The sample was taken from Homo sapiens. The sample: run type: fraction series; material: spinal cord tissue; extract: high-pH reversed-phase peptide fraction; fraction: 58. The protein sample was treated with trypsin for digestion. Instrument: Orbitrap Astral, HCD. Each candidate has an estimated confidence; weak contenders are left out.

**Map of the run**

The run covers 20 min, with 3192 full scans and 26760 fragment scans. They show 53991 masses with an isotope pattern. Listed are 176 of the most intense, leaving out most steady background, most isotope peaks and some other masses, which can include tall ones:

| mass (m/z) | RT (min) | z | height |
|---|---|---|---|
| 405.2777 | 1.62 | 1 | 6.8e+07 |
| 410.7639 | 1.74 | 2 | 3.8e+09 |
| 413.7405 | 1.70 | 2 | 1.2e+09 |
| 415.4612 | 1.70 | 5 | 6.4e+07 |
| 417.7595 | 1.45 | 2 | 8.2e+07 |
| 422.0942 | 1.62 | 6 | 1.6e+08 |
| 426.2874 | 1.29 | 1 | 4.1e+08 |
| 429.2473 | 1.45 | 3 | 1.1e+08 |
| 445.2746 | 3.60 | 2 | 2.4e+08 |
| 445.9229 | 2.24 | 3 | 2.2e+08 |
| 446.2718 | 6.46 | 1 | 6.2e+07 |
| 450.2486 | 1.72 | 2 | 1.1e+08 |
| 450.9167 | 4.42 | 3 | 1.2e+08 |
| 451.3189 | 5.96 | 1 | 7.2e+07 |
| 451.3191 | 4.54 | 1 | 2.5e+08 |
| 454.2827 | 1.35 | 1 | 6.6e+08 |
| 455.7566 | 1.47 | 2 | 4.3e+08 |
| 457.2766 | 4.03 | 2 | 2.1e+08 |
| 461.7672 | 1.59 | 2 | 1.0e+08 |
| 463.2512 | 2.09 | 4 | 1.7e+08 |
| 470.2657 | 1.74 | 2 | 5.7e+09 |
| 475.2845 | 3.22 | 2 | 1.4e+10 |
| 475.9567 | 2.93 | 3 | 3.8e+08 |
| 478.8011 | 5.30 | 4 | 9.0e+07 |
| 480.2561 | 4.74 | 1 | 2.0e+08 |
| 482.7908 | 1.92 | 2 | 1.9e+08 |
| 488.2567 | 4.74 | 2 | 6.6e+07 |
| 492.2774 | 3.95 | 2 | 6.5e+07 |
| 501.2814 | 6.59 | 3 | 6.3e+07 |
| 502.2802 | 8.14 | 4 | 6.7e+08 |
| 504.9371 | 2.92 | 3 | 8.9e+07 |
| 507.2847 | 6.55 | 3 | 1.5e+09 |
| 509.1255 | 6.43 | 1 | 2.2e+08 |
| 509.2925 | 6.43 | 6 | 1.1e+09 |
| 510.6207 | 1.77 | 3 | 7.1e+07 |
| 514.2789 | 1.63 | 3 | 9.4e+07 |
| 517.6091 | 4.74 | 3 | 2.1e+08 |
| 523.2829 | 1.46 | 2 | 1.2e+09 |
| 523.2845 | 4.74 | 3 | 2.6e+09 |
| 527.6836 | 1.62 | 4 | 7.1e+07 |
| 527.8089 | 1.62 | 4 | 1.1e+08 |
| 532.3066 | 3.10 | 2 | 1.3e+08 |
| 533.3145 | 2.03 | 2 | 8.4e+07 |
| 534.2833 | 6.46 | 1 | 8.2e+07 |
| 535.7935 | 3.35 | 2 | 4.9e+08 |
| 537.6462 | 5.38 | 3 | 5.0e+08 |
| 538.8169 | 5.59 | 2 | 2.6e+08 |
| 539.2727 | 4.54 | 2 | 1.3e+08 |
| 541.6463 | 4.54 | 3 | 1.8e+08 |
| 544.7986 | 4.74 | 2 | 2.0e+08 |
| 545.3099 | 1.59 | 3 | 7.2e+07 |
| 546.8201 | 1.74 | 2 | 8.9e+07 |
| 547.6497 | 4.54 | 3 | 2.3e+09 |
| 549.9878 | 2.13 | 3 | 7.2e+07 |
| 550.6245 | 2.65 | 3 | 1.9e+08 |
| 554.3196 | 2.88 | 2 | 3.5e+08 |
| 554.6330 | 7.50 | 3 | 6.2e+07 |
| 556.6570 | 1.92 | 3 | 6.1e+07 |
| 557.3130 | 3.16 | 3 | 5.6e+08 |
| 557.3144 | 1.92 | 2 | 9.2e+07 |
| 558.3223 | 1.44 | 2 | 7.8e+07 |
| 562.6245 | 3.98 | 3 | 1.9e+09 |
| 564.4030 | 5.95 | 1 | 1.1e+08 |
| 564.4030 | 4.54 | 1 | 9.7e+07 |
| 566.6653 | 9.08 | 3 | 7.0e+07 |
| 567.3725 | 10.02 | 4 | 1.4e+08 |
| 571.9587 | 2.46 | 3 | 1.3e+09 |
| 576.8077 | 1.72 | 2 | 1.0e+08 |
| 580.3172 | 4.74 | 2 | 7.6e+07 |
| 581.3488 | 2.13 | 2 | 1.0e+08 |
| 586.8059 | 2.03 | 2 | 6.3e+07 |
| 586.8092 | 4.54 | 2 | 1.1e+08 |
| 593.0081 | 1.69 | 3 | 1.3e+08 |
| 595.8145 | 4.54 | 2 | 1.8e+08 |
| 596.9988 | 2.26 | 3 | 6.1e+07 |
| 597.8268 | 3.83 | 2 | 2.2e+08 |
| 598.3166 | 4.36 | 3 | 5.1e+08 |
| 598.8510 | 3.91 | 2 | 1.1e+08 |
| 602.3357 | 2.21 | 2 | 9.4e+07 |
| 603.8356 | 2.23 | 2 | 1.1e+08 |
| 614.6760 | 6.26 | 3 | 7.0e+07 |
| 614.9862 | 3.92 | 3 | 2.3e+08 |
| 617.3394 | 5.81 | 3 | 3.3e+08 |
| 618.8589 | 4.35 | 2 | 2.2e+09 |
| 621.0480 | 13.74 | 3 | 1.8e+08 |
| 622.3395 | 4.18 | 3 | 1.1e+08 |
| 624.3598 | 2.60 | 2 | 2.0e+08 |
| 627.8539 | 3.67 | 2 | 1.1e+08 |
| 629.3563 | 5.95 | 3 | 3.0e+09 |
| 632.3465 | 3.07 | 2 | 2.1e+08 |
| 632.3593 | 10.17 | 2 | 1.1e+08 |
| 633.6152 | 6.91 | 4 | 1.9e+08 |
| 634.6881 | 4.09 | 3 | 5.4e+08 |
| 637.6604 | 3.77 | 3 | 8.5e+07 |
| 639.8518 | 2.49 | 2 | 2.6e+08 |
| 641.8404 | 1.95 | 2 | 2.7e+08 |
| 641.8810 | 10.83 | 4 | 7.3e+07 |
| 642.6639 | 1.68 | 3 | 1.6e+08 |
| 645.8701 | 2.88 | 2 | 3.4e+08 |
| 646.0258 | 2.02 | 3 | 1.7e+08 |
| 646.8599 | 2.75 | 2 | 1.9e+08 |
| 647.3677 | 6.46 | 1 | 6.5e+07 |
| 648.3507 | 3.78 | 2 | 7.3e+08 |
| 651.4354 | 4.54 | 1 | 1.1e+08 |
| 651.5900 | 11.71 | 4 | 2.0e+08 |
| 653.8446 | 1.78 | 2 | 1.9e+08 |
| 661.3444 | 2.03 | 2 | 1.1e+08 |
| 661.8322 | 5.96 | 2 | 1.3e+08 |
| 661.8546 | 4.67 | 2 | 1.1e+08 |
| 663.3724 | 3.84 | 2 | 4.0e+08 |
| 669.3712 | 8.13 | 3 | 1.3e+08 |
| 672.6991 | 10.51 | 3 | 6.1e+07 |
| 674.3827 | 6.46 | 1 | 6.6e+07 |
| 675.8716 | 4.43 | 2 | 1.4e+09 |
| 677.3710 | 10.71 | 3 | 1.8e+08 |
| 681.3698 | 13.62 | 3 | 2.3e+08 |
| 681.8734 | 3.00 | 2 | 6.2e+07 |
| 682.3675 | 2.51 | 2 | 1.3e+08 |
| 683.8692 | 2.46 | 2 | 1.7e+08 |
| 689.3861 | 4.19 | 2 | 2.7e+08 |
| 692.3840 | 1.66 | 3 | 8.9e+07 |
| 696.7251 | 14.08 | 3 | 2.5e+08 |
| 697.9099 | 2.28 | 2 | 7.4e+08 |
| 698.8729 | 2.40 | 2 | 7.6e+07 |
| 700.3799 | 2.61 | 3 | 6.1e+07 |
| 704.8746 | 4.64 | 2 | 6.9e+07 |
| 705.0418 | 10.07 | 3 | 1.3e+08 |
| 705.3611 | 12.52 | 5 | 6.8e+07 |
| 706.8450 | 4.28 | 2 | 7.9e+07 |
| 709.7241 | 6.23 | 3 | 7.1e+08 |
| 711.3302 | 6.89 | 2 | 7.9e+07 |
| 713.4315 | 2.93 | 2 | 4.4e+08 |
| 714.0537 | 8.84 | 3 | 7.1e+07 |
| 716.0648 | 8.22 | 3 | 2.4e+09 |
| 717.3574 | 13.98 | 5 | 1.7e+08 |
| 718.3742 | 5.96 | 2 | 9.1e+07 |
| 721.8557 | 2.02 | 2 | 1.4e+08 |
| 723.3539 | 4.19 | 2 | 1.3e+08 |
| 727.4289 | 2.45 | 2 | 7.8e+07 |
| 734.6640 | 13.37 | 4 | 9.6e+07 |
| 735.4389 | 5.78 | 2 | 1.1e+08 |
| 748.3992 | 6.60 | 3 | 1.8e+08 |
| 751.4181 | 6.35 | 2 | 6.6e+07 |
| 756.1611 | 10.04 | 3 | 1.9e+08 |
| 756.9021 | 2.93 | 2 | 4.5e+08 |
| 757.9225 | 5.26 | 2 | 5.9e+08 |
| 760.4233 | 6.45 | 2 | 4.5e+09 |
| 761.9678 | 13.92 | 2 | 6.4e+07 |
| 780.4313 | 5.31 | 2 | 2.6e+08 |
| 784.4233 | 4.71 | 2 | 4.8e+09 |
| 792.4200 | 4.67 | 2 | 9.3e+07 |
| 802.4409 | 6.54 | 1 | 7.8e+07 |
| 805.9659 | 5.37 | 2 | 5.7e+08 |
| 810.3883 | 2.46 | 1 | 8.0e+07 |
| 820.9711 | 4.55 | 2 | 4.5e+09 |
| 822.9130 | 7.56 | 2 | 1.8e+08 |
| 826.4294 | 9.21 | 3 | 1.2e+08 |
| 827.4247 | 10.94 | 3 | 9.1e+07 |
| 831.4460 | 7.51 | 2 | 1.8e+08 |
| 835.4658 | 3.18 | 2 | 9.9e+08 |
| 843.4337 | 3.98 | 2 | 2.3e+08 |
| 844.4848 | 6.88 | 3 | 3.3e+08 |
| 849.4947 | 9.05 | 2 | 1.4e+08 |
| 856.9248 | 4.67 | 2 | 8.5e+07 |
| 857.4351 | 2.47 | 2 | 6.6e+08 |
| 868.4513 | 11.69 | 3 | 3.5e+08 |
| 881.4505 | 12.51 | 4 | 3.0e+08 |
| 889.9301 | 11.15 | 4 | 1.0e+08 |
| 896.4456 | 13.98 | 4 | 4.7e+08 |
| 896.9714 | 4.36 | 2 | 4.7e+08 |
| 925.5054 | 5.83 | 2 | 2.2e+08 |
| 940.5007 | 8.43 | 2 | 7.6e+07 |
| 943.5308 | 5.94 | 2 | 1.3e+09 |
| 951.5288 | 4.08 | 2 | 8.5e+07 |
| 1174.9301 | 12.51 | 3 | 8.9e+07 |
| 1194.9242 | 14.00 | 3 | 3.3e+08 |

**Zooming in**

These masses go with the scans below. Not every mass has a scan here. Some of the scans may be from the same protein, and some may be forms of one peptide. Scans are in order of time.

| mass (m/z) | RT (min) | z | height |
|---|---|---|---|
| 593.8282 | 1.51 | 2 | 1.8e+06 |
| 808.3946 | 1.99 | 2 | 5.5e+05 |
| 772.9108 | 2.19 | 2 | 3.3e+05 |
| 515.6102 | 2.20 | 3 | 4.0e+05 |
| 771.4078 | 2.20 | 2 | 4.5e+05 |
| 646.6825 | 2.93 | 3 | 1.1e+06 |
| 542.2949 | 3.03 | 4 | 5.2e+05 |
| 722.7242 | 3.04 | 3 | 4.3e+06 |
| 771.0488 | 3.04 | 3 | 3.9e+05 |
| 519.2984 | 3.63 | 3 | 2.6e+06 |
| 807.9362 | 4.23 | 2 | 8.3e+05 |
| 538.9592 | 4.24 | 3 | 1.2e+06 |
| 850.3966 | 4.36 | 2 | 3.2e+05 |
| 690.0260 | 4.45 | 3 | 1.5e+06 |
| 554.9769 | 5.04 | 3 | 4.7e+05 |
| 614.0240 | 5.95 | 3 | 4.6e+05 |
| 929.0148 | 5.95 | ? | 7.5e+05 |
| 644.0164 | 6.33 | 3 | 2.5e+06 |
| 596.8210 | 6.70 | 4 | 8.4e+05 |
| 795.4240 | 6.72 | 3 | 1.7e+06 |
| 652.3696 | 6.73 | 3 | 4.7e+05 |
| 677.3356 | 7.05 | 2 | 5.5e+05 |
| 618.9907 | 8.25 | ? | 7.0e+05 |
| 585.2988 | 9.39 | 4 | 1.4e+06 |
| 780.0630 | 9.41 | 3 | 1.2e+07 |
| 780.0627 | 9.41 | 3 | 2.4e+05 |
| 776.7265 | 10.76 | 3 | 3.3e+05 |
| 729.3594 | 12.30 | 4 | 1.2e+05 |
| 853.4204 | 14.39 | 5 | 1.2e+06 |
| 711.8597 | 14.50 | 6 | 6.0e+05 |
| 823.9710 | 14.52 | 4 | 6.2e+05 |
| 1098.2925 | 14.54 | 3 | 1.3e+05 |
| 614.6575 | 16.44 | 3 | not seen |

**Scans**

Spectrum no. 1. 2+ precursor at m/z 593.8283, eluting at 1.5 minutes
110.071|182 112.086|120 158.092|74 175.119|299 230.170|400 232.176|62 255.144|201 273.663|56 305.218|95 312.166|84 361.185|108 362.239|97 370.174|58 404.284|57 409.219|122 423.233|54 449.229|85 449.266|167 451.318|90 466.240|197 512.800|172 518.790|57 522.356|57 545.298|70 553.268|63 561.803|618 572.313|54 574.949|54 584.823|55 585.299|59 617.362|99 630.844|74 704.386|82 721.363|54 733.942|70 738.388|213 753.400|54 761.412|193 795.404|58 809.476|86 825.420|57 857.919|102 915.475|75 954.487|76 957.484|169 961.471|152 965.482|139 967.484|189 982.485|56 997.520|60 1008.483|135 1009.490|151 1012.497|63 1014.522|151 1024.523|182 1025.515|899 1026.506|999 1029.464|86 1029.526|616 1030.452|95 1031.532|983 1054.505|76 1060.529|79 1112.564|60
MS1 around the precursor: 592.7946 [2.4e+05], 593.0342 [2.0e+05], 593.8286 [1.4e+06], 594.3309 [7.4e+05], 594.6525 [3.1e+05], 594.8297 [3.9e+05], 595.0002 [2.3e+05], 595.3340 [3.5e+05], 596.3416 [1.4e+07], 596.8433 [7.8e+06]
Suggested sequence: [+304.2071]-GSPASGPGPR
Certainty: firm
Source protein: Thymidine kinase 2, mitochondrial (TK2, O00142)
Matched peaks:
112.086  R-NH3 immonium
158.092  y1-NH3+
175.119  y1+
255.144  y2-NH3+
312.166  y3-NH3+
361.185  y8-NH3++
362.239  b1+
409.219  y4-NH3+
449.266  b2+
466.240  y5-NH3+
553.268  y6-NH3+
584.823  precursor-H2O++
617.362  b4+
704.386  b5+
721.363  y8-NH3+
738.388  y8+
761.412  b6+
825.420  y9+
915.475  b8+

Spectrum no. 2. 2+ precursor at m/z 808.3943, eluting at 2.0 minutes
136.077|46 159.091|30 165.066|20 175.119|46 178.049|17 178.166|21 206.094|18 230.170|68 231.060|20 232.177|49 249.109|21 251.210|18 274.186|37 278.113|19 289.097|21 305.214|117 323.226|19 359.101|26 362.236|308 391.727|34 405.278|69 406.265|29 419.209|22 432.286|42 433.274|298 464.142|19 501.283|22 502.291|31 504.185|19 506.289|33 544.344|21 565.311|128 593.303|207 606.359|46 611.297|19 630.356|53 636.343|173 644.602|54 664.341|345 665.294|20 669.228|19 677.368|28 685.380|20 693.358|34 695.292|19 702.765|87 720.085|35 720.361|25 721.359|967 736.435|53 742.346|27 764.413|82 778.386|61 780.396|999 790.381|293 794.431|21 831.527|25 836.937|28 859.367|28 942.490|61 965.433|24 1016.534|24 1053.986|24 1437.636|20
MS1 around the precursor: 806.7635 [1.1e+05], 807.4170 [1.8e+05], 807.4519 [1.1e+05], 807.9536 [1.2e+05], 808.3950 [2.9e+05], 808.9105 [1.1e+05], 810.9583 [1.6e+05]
Suggested sequence: unassigned

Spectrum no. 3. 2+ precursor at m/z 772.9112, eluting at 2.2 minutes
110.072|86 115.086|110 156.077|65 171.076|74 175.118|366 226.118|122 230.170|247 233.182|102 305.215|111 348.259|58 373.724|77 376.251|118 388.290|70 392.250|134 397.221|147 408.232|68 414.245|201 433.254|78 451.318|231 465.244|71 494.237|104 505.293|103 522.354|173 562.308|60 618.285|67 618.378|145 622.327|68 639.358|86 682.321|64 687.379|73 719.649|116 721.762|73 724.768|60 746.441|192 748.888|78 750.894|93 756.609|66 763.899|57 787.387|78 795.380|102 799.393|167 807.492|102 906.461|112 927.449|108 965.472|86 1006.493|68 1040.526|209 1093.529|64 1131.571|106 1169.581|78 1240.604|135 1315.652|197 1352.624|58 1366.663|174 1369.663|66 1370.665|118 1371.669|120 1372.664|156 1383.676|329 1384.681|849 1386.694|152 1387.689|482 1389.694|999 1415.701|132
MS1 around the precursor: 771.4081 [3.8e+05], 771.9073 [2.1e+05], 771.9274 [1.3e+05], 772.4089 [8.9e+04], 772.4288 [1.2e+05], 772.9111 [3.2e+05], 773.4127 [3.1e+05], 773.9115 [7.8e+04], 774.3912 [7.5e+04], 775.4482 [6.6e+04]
Suggested sequence: [+304.2071]-AELQC[+57.0215]PQPAAR
Certainty: firm
Source protein: Complement C3 (C3, P01024)
Matched peaks:
175.118  y1+
305.215  tag ion
348.259  a1+
376.251  b1+
397.221  y4-NH3+
414.245  y4+
465.244  internal-PQPAA
505.293  b2+
618.378  b3+
622.327  y6-NH3+
639.358  y6+
746.441  b4+
763.899  precursor-H2O++
799.393  y7+
906.461  b5+
927.449  y8+
1040.526  y9+
1131.571  b7+
1169.581  y10+

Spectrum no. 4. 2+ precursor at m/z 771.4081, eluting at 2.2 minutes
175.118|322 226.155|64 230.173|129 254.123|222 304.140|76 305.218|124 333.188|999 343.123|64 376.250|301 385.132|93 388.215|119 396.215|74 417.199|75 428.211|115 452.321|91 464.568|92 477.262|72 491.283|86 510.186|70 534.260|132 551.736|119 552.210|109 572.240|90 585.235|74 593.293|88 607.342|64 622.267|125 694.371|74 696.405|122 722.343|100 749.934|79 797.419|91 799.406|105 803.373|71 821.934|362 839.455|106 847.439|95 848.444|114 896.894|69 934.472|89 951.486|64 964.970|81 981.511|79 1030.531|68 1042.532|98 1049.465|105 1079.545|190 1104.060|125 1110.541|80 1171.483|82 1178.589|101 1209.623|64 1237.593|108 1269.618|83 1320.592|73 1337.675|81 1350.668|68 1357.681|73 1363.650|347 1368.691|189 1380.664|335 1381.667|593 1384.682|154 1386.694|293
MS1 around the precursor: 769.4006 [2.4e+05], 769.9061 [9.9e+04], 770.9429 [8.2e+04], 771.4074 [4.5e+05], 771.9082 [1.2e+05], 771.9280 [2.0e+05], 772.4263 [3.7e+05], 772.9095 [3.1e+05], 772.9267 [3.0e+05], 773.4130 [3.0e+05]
Suggested sequence: [+304.2071]-ASGSSVTSLDGTR
Certainty: firm
Source protein: Protein NDRG1 (NDRG1, Q92597)
Matched peaks:
175.118  y1+
333.188  y3+
376.250  b1+
417.199  internal-TSLD
607.342  b4+
694.371  b5+
848.444  y8+
981.511  b8+
1079.545  y11+
1209.623  b10+

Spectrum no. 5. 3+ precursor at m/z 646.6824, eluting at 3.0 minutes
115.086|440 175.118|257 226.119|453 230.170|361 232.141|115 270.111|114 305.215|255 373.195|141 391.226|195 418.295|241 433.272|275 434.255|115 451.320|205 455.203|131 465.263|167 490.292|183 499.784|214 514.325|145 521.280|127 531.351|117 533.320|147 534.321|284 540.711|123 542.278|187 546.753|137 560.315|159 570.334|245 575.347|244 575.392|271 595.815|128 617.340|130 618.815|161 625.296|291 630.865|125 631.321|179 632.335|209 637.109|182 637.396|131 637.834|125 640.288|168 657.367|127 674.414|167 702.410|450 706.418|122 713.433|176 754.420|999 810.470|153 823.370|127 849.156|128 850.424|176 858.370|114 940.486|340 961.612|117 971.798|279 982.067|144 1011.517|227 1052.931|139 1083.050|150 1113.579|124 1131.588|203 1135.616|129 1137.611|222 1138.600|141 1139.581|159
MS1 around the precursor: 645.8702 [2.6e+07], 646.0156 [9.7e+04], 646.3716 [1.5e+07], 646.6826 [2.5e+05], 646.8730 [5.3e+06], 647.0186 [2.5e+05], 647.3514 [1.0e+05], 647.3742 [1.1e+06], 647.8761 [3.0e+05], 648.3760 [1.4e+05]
Suggested sequence: [+304.2071]-GATPAPQAGEPSPGLGAR
Certainty: firm
Source protein: Reticulon-1 (RTN1, Q16799)
Matched peaks:
175.118  y1+
305.215  tag ion
433.272  b2+
534.321  b3+
570.334  y6+
618.815  y13++
657.367  y7+
674.414  a5+
702.410  b5+
754.420  y8+
940.486  y10+
1011.517  y11+
1139.581  y12+

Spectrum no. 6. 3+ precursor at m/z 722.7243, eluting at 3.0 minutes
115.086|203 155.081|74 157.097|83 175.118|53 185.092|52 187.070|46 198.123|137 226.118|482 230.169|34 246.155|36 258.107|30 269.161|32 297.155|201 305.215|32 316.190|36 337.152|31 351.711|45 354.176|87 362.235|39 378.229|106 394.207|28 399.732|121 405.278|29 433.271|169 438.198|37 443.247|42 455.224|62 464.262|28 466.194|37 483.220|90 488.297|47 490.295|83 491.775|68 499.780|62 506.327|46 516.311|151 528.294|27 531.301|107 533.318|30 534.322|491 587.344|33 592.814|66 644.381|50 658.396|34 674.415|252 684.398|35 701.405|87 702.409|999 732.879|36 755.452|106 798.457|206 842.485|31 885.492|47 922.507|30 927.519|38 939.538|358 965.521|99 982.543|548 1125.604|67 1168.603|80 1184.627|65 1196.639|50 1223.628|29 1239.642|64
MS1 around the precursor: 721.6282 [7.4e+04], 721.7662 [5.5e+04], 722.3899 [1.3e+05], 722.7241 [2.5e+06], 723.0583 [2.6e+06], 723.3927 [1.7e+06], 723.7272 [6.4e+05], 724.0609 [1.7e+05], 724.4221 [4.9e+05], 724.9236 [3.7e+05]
Relative to scan 5, the neutral mass is about 228.13 Da heavier. Recurring here: scan 5's b2+, b3+, b5+ and y1+. Shifted by that mass: that scan's y6+ to 798.457 (y8+ here), y7+ to 885.492 (y9+ here), y8+ to 982.543 (y10+ here), y10+ to 1168.603 (y12+ here), y11+ to 1239.642 (y13+ here).
Suggested sequence: [+304.2071]-GATPAPQAGEPSPGLGAR[+0.9840]AR
Certainty: good
Source protein: Reticulon-1 (RTN1, Q16799)
Matched peaks:
155.081  internal-PG
157.097  internal-PS-CO
175.118  y1+
185.092  internal-PS
187.070  internal-GE
198.123  internal-PQ-CO
226.118  internal-PQ
246.155  y2+
258.107  internal-AGE
297.155  internal-APQ
305.215  tag ion
354.176  internal-PQAG
362.235  b1+
394.207  internal-PAPQ
399.732  y8++
405.278  a2+
433.271  b2+
443.247  y9++
483.220  internal-PQAGE
491.775  y10++
506.327  a3+
516.311  b3-H2O+
531.301  y5+
534.322  b3+
644.381  y6+
674.415  a5+
684.398  b5-H2O+
701.405  y7+
702.409  b5+
732.879  y15++
798.457  y8+
885.492  y9+
927.519  b7+
965.521  y10-NH3+
982.543  y10+
1168.603  y12+
1184.627  b10+
1239.642  y13+

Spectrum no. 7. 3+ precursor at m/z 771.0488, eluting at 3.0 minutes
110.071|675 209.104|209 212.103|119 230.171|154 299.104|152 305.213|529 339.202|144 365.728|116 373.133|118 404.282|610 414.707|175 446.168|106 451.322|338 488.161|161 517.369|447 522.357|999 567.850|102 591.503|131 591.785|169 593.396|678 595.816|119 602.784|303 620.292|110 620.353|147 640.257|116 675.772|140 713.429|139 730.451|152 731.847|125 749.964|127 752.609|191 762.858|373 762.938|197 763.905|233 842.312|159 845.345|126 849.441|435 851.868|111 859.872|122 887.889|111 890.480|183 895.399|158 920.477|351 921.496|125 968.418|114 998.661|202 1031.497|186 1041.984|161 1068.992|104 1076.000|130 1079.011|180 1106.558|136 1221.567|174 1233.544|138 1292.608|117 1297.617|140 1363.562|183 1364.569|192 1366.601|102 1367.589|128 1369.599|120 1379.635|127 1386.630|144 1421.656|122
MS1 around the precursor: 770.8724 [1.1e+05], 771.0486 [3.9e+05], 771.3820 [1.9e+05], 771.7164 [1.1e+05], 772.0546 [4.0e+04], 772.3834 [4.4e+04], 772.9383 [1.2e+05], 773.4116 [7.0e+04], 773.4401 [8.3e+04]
Suggested sequence: [+304.2071]-VLC[+57.0215]GDAGEDAEC[+57.0215]HAAK[+304.2071]
Certainty: firm
Source protein: Importin-8 (IPO8, O15397)
Matched peaks:
110.071  H immonium
209.104  internal-HA
305.213  tag ion
365.728  y4++
373.133  internal-DAGE
404.282  b1+
446.168  internal-LC[+57.0215]GD
451.322  y1+
517.369  b2+
522.357  y2+
593.396  y3+
713.429  y4-NH3+
730.451  y4+
731.847  y11++
849.441  b5+
859.872  b13++
890.480  y5+
895.399  b14++
920.477  b6+
1106.558  b8+
1221.567  b9+
1292.608  b10+
1421.656  b11+

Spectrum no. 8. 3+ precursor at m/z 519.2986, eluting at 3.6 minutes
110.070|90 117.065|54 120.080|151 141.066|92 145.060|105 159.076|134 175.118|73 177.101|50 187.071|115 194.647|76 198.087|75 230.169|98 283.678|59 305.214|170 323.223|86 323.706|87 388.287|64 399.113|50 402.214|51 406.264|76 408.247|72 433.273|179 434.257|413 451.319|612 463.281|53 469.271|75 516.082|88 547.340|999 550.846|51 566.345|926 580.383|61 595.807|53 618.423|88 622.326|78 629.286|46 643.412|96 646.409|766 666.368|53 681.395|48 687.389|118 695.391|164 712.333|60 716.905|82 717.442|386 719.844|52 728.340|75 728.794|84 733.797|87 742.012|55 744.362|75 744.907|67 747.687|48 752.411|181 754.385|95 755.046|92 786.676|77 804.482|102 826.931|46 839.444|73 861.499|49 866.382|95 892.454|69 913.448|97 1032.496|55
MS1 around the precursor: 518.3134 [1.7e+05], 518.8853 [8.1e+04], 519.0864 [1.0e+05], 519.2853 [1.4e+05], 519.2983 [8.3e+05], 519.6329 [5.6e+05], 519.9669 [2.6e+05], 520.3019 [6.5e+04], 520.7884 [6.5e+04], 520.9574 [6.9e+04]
Suggested sequence: [+304.2071]-ELVASGEN[+0.9840]K[+304.2071]
Certainty: firm
Source protein: Glutaminase kidney isoform, mitochondrial (GLS, O94925)
Matched peaks:
117.065  internal-SG-CO
141.066  internal-AS-H2O
145.060  internal-SG
159.076  internal-AS
187.071  internal-GE
283.678  y2++
305.214  tag ion
406.264  a1+
434.257  b1+
451.319  y1+
547.340  b2+
566.345  y2+
646.409  b3+
695.391  y3+
717.442  b4+
752.411  y4+
804.482  b5+
839.444  y5+
861.499  b6+

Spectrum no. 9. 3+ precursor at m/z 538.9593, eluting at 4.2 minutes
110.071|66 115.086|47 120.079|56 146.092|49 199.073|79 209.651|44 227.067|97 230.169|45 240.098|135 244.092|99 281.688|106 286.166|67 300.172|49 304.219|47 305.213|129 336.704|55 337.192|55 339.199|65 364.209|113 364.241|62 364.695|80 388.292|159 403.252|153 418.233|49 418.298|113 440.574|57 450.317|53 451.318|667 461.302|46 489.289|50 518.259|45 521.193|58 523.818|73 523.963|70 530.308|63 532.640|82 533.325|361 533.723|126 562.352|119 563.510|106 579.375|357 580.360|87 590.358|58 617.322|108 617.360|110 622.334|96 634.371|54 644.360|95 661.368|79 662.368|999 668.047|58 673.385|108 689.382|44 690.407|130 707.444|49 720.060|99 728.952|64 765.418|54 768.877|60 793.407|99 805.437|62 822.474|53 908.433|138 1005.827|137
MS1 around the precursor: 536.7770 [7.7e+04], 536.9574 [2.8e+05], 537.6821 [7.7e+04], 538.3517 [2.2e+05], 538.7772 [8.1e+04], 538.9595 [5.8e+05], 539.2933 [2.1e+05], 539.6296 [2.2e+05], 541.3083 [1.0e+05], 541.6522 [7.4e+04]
Suggested sequence: [+304.2071]-LDEMDQQK[+304.2071]
Certainty: firm
Source protein: Epidermal growth factor receptor substrate 15-like 1 (EPS15L1, Q9UBC2)
Matched peaks:
244.092  internal-DQ
305.213  tag ion
418.298  b1+
451.318  y1+
533.325  b2+
562.352  y2-NH3+
579.375  y2+
634.371  a3+
644.360  b3-H2O+
662.368  b3+
690.407  y3-NH3+
707.444  y3+
765.418  a4+
793.407  b4+
805.437  y4-NH3+
908.433  b5+

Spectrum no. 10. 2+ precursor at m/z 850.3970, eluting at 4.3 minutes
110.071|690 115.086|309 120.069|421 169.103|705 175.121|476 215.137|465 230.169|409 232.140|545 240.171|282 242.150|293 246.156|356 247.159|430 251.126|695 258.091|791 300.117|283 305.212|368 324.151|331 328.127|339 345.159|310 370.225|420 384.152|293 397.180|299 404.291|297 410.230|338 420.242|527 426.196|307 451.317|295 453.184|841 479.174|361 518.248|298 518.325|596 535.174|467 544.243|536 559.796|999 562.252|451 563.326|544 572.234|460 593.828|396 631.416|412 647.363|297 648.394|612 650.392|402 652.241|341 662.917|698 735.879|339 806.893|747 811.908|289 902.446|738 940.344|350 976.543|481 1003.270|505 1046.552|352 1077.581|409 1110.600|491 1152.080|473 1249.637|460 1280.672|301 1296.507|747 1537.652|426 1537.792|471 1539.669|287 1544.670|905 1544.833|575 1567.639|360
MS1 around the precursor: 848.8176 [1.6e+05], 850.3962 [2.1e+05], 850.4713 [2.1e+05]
Suggested sequence: [+304.2071]-VNIEC[+57.0215]VEC[+57.0215]C[+57.0215]GR
Certainty: good
Source protein: Transforming growth factor-beta receptor-associated protein 1 (TGFBRAP1, Q8WUH2)
Matched peaks:
175.121  y1+
232.140  y2+
404.291  b1+
518.325  b2+
535.174  y4-NH3+
631.416  b3+
940.344  y7+
1296.507  y10+

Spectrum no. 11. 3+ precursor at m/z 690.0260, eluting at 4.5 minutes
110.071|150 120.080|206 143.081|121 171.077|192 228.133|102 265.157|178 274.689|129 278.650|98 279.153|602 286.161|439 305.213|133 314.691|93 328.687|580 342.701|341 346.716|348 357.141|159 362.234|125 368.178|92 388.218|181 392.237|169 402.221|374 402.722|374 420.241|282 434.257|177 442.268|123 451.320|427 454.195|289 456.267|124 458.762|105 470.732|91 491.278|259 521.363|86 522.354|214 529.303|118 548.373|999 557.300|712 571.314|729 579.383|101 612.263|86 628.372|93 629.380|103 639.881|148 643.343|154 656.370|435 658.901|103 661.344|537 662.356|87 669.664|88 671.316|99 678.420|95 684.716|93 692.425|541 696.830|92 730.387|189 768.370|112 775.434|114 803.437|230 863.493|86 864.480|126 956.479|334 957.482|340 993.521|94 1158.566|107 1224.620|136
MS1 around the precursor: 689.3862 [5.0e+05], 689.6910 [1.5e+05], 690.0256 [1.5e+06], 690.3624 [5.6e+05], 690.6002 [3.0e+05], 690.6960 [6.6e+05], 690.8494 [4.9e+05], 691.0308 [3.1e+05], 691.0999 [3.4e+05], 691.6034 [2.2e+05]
Suggested sequence: [+304.2071]-DHVFLC[+57.0215]EGEEPK[+304.2071]
Certainty: firm
Source protein: Jupiter microtubule associated homolog 2 (JPT2, Q9H910)
Matched peaks:
110.071  H immonium
120.080  F immonium
274.689  y2++
279.153  b2++
305.213  tag ion
328.687  b3++
402.221  b4++
402.722  b4++ iso1
420.241  b1+
451.320  y1+
458.762  b5++
529.303  a2+
548.373  y2+
557.300  b2+
628.372  a3+
656.370  b3+
803.437  b4+

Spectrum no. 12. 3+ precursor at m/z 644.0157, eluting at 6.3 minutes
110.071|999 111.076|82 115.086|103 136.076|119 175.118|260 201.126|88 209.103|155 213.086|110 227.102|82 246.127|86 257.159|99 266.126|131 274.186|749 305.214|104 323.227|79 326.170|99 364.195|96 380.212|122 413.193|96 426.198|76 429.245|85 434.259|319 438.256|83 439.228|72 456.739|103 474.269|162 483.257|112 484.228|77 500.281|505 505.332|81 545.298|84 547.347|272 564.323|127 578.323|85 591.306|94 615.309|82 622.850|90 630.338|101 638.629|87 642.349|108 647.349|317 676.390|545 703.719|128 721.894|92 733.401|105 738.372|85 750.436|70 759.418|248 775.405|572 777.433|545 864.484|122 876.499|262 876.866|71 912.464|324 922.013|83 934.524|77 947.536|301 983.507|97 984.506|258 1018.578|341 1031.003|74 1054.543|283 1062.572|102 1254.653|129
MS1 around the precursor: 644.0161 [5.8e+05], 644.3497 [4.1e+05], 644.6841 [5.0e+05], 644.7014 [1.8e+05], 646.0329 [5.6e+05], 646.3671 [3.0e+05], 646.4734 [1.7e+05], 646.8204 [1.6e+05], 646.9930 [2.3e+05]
Suggested sequence: [+304.2071]-ELETVAAHQFPEVR
Certainty: firm
Source protein: BOS complex subunit NCLN (NCLN, Q969V3)
Matched peaks:
110.071  H immonium
111.076  H immonium iso1
175.118  y1+
209.103  internal-AH
227.102  internal-PE
257.159  y2-NH3+
266.126  internal-HQ
274.186  y2+
305.214  tag ion
326.170  internal-PEV
413.193  internal-HQF
434.259  b1+
456.739  y7++
483.257  y4-NH3+
484.228  internal-AHQF
500.281  y4+
547.347  b2+
578.323  b8++
642.349  b9++
647.349  y5+
676.390  b3+
759.418  b4-H2O+
775.405  y6+
777.433  b4+
876.499  b5+
912.464  y7+
947.536  b6+
983.507  y8+
1018.578  b7+
1054.543  y9+
1254.653  y11+

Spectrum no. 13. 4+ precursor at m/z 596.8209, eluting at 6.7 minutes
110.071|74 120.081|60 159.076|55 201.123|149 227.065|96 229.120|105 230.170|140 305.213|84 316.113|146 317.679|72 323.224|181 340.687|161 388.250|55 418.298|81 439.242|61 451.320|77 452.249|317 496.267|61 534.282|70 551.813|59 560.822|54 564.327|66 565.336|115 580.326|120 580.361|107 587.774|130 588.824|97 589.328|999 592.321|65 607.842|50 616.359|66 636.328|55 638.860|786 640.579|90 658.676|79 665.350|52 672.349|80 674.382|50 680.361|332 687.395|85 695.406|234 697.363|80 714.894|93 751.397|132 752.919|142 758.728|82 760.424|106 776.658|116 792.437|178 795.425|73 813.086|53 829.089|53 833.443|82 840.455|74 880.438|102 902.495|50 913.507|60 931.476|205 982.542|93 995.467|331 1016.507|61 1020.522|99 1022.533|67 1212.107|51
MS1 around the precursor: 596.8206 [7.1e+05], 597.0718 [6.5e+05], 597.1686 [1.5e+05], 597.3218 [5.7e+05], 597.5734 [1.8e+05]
Suggested sequence: [+304.2071]-M[+15.9949]LDAEDIVGTARPDEK[+304.2071]
Certainty: firm
Source protein: Alpha-actinin-1 (ACTN1, P12814)
Matched peaks:
159.076  internal-GT
201.123  internal-LD-CO
229.120  internal-LD
305.213  tag ion
316.113  internal-DAE
451.320  y1+
452.249  b1+
551.813  y7-H2O++
560.822  y7++
565.336  b2+
580.326  y8-H2O++
580.361  y2+
589.328  y8++
592.321  precursor-H2O++++
616.359  b3-CH4SO+
638.860  y9++
680.361  b3+
687.395  b4-CH4SO+
695.406  y10++
751.397  b4+
752.919  y11++
792.437  y4+
795.425  precursor+++
880.438  b5+
995.467  b6+

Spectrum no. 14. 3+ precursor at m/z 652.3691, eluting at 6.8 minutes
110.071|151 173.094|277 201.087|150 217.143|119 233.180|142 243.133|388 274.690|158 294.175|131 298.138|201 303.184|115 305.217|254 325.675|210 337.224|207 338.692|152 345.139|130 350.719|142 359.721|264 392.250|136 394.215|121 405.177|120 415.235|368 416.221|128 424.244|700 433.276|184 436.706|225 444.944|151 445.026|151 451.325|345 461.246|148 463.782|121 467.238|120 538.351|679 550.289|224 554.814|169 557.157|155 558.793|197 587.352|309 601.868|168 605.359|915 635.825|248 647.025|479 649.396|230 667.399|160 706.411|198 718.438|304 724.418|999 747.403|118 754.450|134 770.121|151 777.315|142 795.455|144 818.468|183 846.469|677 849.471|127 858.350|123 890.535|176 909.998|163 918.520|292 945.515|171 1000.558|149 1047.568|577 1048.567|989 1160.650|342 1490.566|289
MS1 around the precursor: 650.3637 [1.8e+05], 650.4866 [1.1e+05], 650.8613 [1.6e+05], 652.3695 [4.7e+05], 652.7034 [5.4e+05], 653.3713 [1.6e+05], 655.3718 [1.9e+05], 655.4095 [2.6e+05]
Suggested sequence: [+304.2071]-QATLEAEIAGESK[+304.2071]
Certainty: firm
Source protein: Valine--tRNA ligase, mitochondrial (VARS2, Q5ST30)
Matched peaks:
305.217  tag ion
345.139  internal-AGES
433.276  b1+
451.325  y1+
538.351  y2+
554.814  y8++
587.352  b3-H2O+
605.359  b3+
649.396  y3-H2O+
667.399  y3+
706.411  y4-H2O+
718.438  b4+
724.418  y4+
795.455  y5+
890.535  y6-H2O+
918.520  b6+
1047.568  b7+
1160.650  b8+

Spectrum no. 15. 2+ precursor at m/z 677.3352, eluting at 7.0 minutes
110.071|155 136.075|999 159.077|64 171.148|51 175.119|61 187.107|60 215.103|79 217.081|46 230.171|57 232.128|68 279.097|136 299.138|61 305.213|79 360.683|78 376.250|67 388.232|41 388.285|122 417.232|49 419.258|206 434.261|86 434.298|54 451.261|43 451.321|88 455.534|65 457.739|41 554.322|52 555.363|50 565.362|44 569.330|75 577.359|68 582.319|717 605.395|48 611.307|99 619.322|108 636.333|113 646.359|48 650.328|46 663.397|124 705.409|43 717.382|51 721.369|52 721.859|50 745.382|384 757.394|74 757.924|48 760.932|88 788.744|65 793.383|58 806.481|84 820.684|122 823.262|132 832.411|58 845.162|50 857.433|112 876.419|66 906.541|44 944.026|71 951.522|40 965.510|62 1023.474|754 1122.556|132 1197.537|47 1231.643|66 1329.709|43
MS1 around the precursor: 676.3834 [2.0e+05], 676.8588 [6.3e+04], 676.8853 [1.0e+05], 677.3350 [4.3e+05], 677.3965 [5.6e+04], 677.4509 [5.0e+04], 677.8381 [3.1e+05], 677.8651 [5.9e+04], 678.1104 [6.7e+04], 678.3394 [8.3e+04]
Suggested sequence: [+304.2071]-NYYYDVVN
Certainty: good
Source protein: Tyrosine-protein kinase SYK (SYK, P43405)
Matched peaks:
136.075  Y immonium
215.103  y2-NH3+
232.128  y2+
279.097  internal-YD
305.213  tag ion
419.258  b1+
554.322  a2+
582.319  b2+
717.382  a3+
745.382  b3+
1023.474  b5+
1122.556  b6+

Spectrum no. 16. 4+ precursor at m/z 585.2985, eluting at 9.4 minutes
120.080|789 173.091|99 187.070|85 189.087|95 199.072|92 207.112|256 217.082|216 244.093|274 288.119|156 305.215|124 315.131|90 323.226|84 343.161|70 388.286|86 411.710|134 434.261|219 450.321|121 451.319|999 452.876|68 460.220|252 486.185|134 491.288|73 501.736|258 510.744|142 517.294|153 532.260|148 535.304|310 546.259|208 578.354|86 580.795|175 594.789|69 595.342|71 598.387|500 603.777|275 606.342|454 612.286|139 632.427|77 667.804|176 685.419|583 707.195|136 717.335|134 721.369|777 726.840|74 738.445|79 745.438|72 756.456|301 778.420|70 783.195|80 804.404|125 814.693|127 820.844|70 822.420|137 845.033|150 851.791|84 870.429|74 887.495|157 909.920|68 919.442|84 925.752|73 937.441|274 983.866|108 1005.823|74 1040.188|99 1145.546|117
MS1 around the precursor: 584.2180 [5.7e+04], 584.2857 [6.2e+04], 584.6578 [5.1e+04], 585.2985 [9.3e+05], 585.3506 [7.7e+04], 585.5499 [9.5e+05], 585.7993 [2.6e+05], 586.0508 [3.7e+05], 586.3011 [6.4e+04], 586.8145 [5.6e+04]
Suggested sequence: [+304.2071]-ETADTDTADQVMASFK[+304.2071]
Certainty: firm
Source protein: Alpha-actinin-1 (ACTN1, P12814)
Matched peaks:
120.080  F immonium
173.091  internal-TA
187.070  internal-AD
189.087  internal-DT-CO
199.072  internal-DT-H2O
217.082  internal-DT
244.093  internal-DQ
288.119  internal-TAD
305.215  tag ion
315.131  internal-ADQ
343.161  internal-DQV
451.319  y1+
517.294  b2-H2O+
535.304  b2+
580.795  precursor-H2O++++
598.387  y2+
606.342  b3+
685.419  y3+
721.369  b4+
738.445  y4-H2O+
756.456  y4+
804.404  b5-H2O+
822.420  b5+
887.495  y5+
937.441  b6+

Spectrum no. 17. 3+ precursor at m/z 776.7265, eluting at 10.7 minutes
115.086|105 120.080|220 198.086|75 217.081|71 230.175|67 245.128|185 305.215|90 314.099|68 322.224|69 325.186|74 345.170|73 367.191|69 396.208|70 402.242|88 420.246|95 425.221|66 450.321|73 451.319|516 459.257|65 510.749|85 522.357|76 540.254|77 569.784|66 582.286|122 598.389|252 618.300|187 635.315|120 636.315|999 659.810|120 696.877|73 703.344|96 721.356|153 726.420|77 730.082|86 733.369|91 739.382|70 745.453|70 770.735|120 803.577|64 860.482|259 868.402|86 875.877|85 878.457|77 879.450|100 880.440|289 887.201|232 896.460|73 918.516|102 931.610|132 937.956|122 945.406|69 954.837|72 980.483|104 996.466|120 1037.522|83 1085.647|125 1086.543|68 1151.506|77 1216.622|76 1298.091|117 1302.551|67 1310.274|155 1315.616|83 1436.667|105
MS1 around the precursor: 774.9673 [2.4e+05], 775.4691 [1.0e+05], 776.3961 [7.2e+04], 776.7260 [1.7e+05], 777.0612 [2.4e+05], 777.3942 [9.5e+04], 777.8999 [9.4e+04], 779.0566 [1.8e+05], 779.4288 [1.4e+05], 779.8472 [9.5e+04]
Suggested sequence: [+304.2071]-ESDPFRGSATDDFFK[+304.2071] as its M+1 isotope
Certainty: good
Source protein: Epidermal growth factor receptor substrate 15-like 1 (EPS15L1, Q9UBC2)
Matched peaks:
120.080  F immonium
305.215  tag ion
451.319  y1+
582.286  b8-NH3++
598.389  y2+
618.300  b3-H2O+
636.315  b3+
733.369  b4+
745.453  y3+
860.482  y4+
880.440  b5+
1216.622  y8-H2O+

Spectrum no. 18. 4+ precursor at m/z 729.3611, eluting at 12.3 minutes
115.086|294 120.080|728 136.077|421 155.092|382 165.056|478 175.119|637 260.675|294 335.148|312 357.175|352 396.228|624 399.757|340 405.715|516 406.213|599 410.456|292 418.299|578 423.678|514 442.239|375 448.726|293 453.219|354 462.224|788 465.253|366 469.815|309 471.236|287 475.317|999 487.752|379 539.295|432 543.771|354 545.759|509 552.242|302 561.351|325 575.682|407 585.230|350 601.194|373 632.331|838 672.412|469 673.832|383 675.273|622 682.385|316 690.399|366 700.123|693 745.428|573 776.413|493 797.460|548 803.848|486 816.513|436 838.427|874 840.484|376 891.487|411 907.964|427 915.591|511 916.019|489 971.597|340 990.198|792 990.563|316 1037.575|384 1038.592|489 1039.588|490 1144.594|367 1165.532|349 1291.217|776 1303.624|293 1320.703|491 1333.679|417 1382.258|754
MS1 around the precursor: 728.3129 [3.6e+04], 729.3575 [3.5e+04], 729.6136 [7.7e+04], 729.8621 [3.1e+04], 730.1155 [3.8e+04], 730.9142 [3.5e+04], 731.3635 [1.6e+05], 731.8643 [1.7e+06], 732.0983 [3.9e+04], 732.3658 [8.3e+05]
Suggested sequence: [+304.2071]-LNEDM[+15.9949]AC[+57.0215]SVAGITSDANVLTNELR as its M+1 isotope
Certainty: fair
Source protein: Proteasome subunit alpha type-4 (PSMA4, P25789), if the peptide is right
Matched peaks:
175.119  y1+
418.299  b1+
632.331  y5+
745.428  y6+
776.413  b4+
1144.594  y10+

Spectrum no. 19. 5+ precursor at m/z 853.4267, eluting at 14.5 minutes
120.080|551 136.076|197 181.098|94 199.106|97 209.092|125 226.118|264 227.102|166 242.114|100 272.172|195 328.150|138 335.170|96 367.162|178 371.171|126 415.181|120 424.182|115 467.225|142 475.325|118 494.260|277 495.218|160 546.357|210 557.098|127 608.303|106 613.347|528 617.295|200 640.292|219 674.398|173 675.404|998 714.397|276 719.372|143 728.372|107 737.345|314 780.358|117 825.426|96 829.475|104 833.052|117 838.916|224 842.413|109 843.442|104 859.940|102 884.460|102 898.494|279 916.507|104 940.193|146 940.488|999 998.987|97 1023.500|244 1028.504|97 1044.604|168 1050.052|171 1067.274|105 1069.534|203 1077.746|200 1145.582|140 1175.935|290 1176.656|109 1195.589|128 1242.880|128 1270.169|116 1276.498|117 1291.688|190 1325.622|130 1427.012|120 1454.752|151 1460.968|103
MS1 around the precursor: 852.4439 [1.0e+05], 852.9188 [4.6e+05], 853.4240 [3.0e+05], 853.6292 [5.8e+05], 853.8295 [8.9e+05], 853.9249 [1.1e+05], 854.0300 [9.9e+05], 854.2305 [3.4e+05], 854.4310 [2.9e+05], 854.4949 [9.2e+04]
Suggested sequence: [+304.2071]-GLAEPGSFLDYPSTEPQPGPELPPGDGALEPETPMLPR
Certainty: good
Source protein: Reticulon-1 (RTN1, Q16799)
Matched peaks:
120.080  F immonium
136.076  Y immonium
181.098  internal-TP-H2O
199.106  internal-TP
209.092  internal-EP-H2O
226.118  internal-PQ
227.102  internal-EP
242.114  internal-PGS
272.172  y2+
328.150  internal-TEP
367.162  internal-PPGD
415.181  internal-PSTE
424.182  internal-PPGDG
475.325  b2+
494.260  internal-PGPEL
495.218  internal-PPGDGA
546.357  b3+
613.347  y5+
617.295  internal-PGSFLD
640.292  internal-PSTEPQ
675.404  b4+
714.397  y6+
825.426  y7-H2O+
829.475  b6+
838.916  y16++
843.442  y7+
898.494  b7-H2O+
916.507  b7+
940.488  y8+
1028.504  y20-NH3++
1069.534  y9+
1176.656  b9+
1291.688  b10+
1454.752  b11+

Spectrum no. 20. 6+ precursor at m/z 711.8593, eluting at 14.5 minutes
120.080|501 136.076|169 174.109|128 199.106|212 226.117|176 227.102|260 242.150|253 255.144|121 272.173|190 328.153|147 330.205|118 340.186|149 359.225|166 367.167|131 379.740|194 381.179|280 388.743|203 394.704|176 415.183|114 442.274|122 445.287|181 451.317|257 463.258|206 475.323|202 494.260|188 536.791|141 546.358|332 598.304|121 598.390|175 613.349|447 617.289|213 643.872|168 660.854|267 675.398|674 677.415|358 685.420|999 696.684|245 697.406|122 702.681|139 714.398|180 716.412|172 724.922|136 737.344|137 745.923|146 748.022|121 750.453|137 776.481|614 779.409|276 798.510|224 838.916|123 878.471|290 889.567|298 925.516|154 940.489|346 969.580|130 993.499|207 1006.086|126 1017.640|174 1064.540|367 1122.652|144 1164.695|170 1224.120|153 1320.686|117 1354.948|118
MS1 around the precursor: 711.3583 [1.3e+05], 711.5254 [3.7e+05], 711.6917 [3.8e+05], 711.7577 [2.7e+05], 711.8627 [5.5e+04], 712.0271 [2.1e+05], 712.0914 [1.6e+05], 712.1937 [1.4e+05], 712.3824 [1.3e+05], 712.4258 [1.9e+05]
Suggested sequence: [+304.2071]-GLAEPGSFLDYPSTEPQPGPELPPGDGALEPETPMLPR as its M+3 isotope
Certainty: tentative
Source protein: Reticulon-1 (RTN1, Q16799), if the peptide is right
Matched peaks:
120.080  F immonium
136.076  Y immonium
242.150  internal-GAL
255.144  y2-NH3+
272.173  y2+
328.153  internal-TEP
340.186  internal-PEL
381.179  internal-PGPE
415.183  internal-PSTE
475.323  b2+
494.260  internal-PGPEL
546.358  b3+
613.349  y5+
617.289  internal-PGSFLD
675.398  b4+
714.398  y6+
838.916  y16++
940.489  y8+

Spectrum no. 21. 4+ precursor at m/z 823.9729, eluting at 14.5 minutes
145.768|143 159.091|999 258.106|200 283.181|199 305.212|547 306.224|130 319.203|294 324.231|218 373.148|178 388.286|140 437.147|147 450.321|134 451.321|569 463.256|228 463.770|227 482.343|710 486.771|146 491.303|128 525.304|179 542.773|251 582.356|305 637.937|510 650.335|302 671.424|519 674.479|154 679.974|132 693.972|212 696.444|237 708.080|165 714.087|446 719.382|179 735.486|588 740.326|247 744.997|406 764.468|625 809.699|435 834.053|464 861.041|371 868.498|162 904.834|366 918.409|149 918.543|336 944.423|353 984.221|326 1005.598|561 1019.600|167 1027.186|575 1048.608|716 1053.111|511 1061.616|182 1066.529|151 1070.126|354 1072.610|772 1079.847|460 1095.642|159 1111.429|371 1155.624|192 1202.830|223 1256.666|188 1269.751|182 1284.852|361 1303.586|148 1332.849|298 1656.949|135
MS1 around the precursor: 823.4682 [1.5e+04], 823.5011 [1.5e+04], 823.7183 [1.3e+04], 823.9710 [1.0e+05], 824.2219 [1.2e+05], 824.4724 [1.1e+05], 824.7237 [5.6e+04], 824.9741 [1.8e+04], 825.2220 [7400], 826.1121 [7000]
Suggested sequence: [+304.2071]-LLK[+304.2071]PGGVLTYC[+57.0215]NLTSWGELMK[+304.2071]
Certainty: good
Source protein: Guanidinoacetate N-methyltransferase (GAMT, Q14353)
Matched peaks:
159.091  W immonium
305.212  tag ion
451.321  y1+
482.343  b3++
582.356  y2+
693.972  b8++
735.486  b9-H2O++
1019.600  b13++
1061.616  b14-NH3++
1070.126  b14++

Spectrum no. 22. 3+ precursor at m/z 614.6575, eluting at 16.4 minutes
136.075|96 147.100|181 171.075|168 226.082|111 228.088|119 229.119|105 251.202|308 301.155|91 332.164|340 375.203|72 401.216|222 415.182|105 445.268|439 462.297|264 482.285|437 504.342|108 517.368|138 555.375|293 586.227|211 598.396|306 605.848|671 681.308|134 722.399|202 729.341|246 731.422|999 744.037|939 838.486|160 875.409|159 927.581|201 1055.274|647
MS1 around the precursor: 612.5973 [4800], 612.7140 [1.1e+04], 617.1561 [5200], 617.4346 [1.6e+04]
Suggested sequence: unidentified

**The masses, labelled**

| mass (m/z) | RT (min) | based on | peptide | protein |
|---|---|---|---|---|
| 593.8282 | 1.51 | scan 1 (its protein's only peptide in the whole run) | [+304.2071]-GSPASGPGPR | TK2 (rests on one peptide) |
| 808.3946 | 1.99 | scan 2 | unlabelled | - |
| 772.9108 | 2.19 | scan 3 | [+304.2071]-AELQC[+57.0215]PQPAAR | C3 |
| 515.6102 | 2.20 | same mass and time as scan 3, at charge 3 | [+304.2071]-AELQC[+57.0215]PQPAAR | C3 |
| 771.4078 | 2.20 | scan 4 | [+304.2071]-ASGSSVTSLDGTR | NDRG1 |
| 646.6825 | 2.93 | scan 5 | [+304.2071]-GATPAPQAGEPSPGLGAR | RTN1 |
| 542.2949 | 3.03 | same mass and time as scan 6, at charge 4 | [+304.2071]-GATPAPQAGEPSPGLGAR[+0.9840]AR | RTN1 |
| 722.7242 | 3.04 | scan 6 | [+304.2071]-GATPAPQAGEPSPGLGAR[+0.9840]AR | RTN1 |
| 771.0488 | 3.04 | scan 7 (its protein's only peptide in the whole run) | [+304.2071]-VLC[+57.0215]GDAGEDAEC[+57.0215]HAAK[+304.2071] | IPO8 (rests on one peptide) |
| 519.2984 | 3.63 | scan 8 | [+304.2071]-ELVASGEN[+0.9840]K[+304.2071] | GLS |
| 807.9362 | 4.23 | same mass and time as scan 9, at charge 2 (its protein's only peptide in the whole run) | [+304.2071]-LDEMDQQK[+304.2071] | EPS15L1 (rests on one peptide) |
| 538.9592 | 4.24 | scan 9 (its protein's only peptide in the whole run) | [+304.2071]-LDEMDQQK[+304.2071] | EPS15L1 (rests on one peptide) |
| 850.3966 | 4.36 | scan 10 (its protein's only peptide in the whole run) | [+304.2071]-VNIEC[+57.0215]VEC[+57.0215]C[+57.0215]GR | TGFBRAP1 (rests on one peptide) |
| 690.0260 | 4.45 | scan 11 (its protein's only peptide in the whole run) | [+304.2071]-DHVFLC[+57.0215]EGEEPK[+304.2071] | JPT2 (rests on one peptide) |
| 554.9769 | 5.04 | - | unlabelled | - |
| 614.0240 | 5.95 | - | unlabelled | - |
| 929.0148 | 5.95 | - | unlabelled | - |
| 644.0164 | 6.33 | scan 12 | [+304.2071]-ELETVAAHQFPEVR | NCLN |
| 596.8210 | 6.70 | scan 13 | [+304.2071]-M[+15.9949]LDAEDIVGTARPDEK[+304.2071] | ACTN1 |
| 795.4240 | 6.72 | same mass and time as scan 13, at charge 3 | [+304.2071]-M[+15.9949]LDAEDIVGTARPDEK[+304.2071] | ACTN1 |
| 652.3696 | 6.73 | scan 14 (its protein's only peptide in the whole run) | [+304.2071]-QATLEAEIAGESK[+304.2071] | VARS2 (rests on one peptide) |
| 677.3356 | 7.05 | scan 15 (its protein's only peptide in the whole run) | [+304.2071]-NYYYDVVN | SYK (rests on one peptide) |
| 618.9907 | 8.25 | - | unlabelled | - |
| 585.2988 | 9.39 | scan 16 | [+304.2071]-ETADTDTADQVMASFK[+304.2071] | ACTN1 |
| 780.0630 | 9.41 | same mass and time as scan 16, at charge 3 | [+304.2071]-ETADTDTADQVMASFK[+304.2071] | ACTN1 |
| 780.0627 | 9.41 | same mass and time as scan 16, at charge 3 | [+304.2071]-ETADTDTADQVMASFK[+304.2071] | ACTN1 |
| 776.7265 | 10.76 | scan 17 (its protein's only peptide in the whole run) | [+304.2071]-ESDPFRGSATDDFFK[+304.2071] as its M+1 isotope | EPS15L1 (rests on one peptide) |
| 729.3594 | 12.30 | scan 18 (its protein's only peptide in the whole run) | [+304.2071]-LNEDM[+15.9949]AC[+57.0215]SVAGITSDANVLTNELR as its M+1 isotope (uncertain) | PSMA4, if the peptide is right (rests on one peptide) |
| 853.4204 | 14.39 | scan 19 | [+304.2071]-GLAEPGSFLDYPSTEPQPGPELPPGDGALEPETPMLPR | RTN1 |
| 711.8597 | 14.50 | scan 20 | [+304.2071]-GLAEPGSFLDYPSTEPQPGPELPPGDGALEPETPMLPR as its M+3 isotope (uncertain) | RTN1, if the peptide is right |
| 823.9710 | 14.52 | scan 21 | [+304.2071]-LLK[+304.2071]PGGVLTYC[+57.0215]NLTSWGELMK[+304.2071] | GAMT |
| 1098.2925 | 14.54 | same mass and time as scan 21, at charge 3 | [+304.2071]-LLK[+304.2071]PGGVLTYC[+57.0215]NLTSWGELMK[+304.2071] | GAMT |
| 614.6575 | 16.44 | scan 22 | unlabelled | - |

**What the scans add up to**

- Scans 5, 6 and 19: 3 peptides of Reticulon-1 (RTN1, Q16799). These scans cover residues 37-56 and 515-552 of its 776 residues. Scan 20 may belong here too.
- Scans 9 and 17: 2 peptides of Epidermal growth factor receptor substrate 15-like 1 (EPS15L1, Q9UBC2). These scans cover residues 449-456 and 665-679 of its 864 residues.
- Scans 13 and 16: 2 peptides of Alpha-actinin-1 (ACTN1, P12814). These scans cover residues 221-236 and 819-834 of its 892 residues.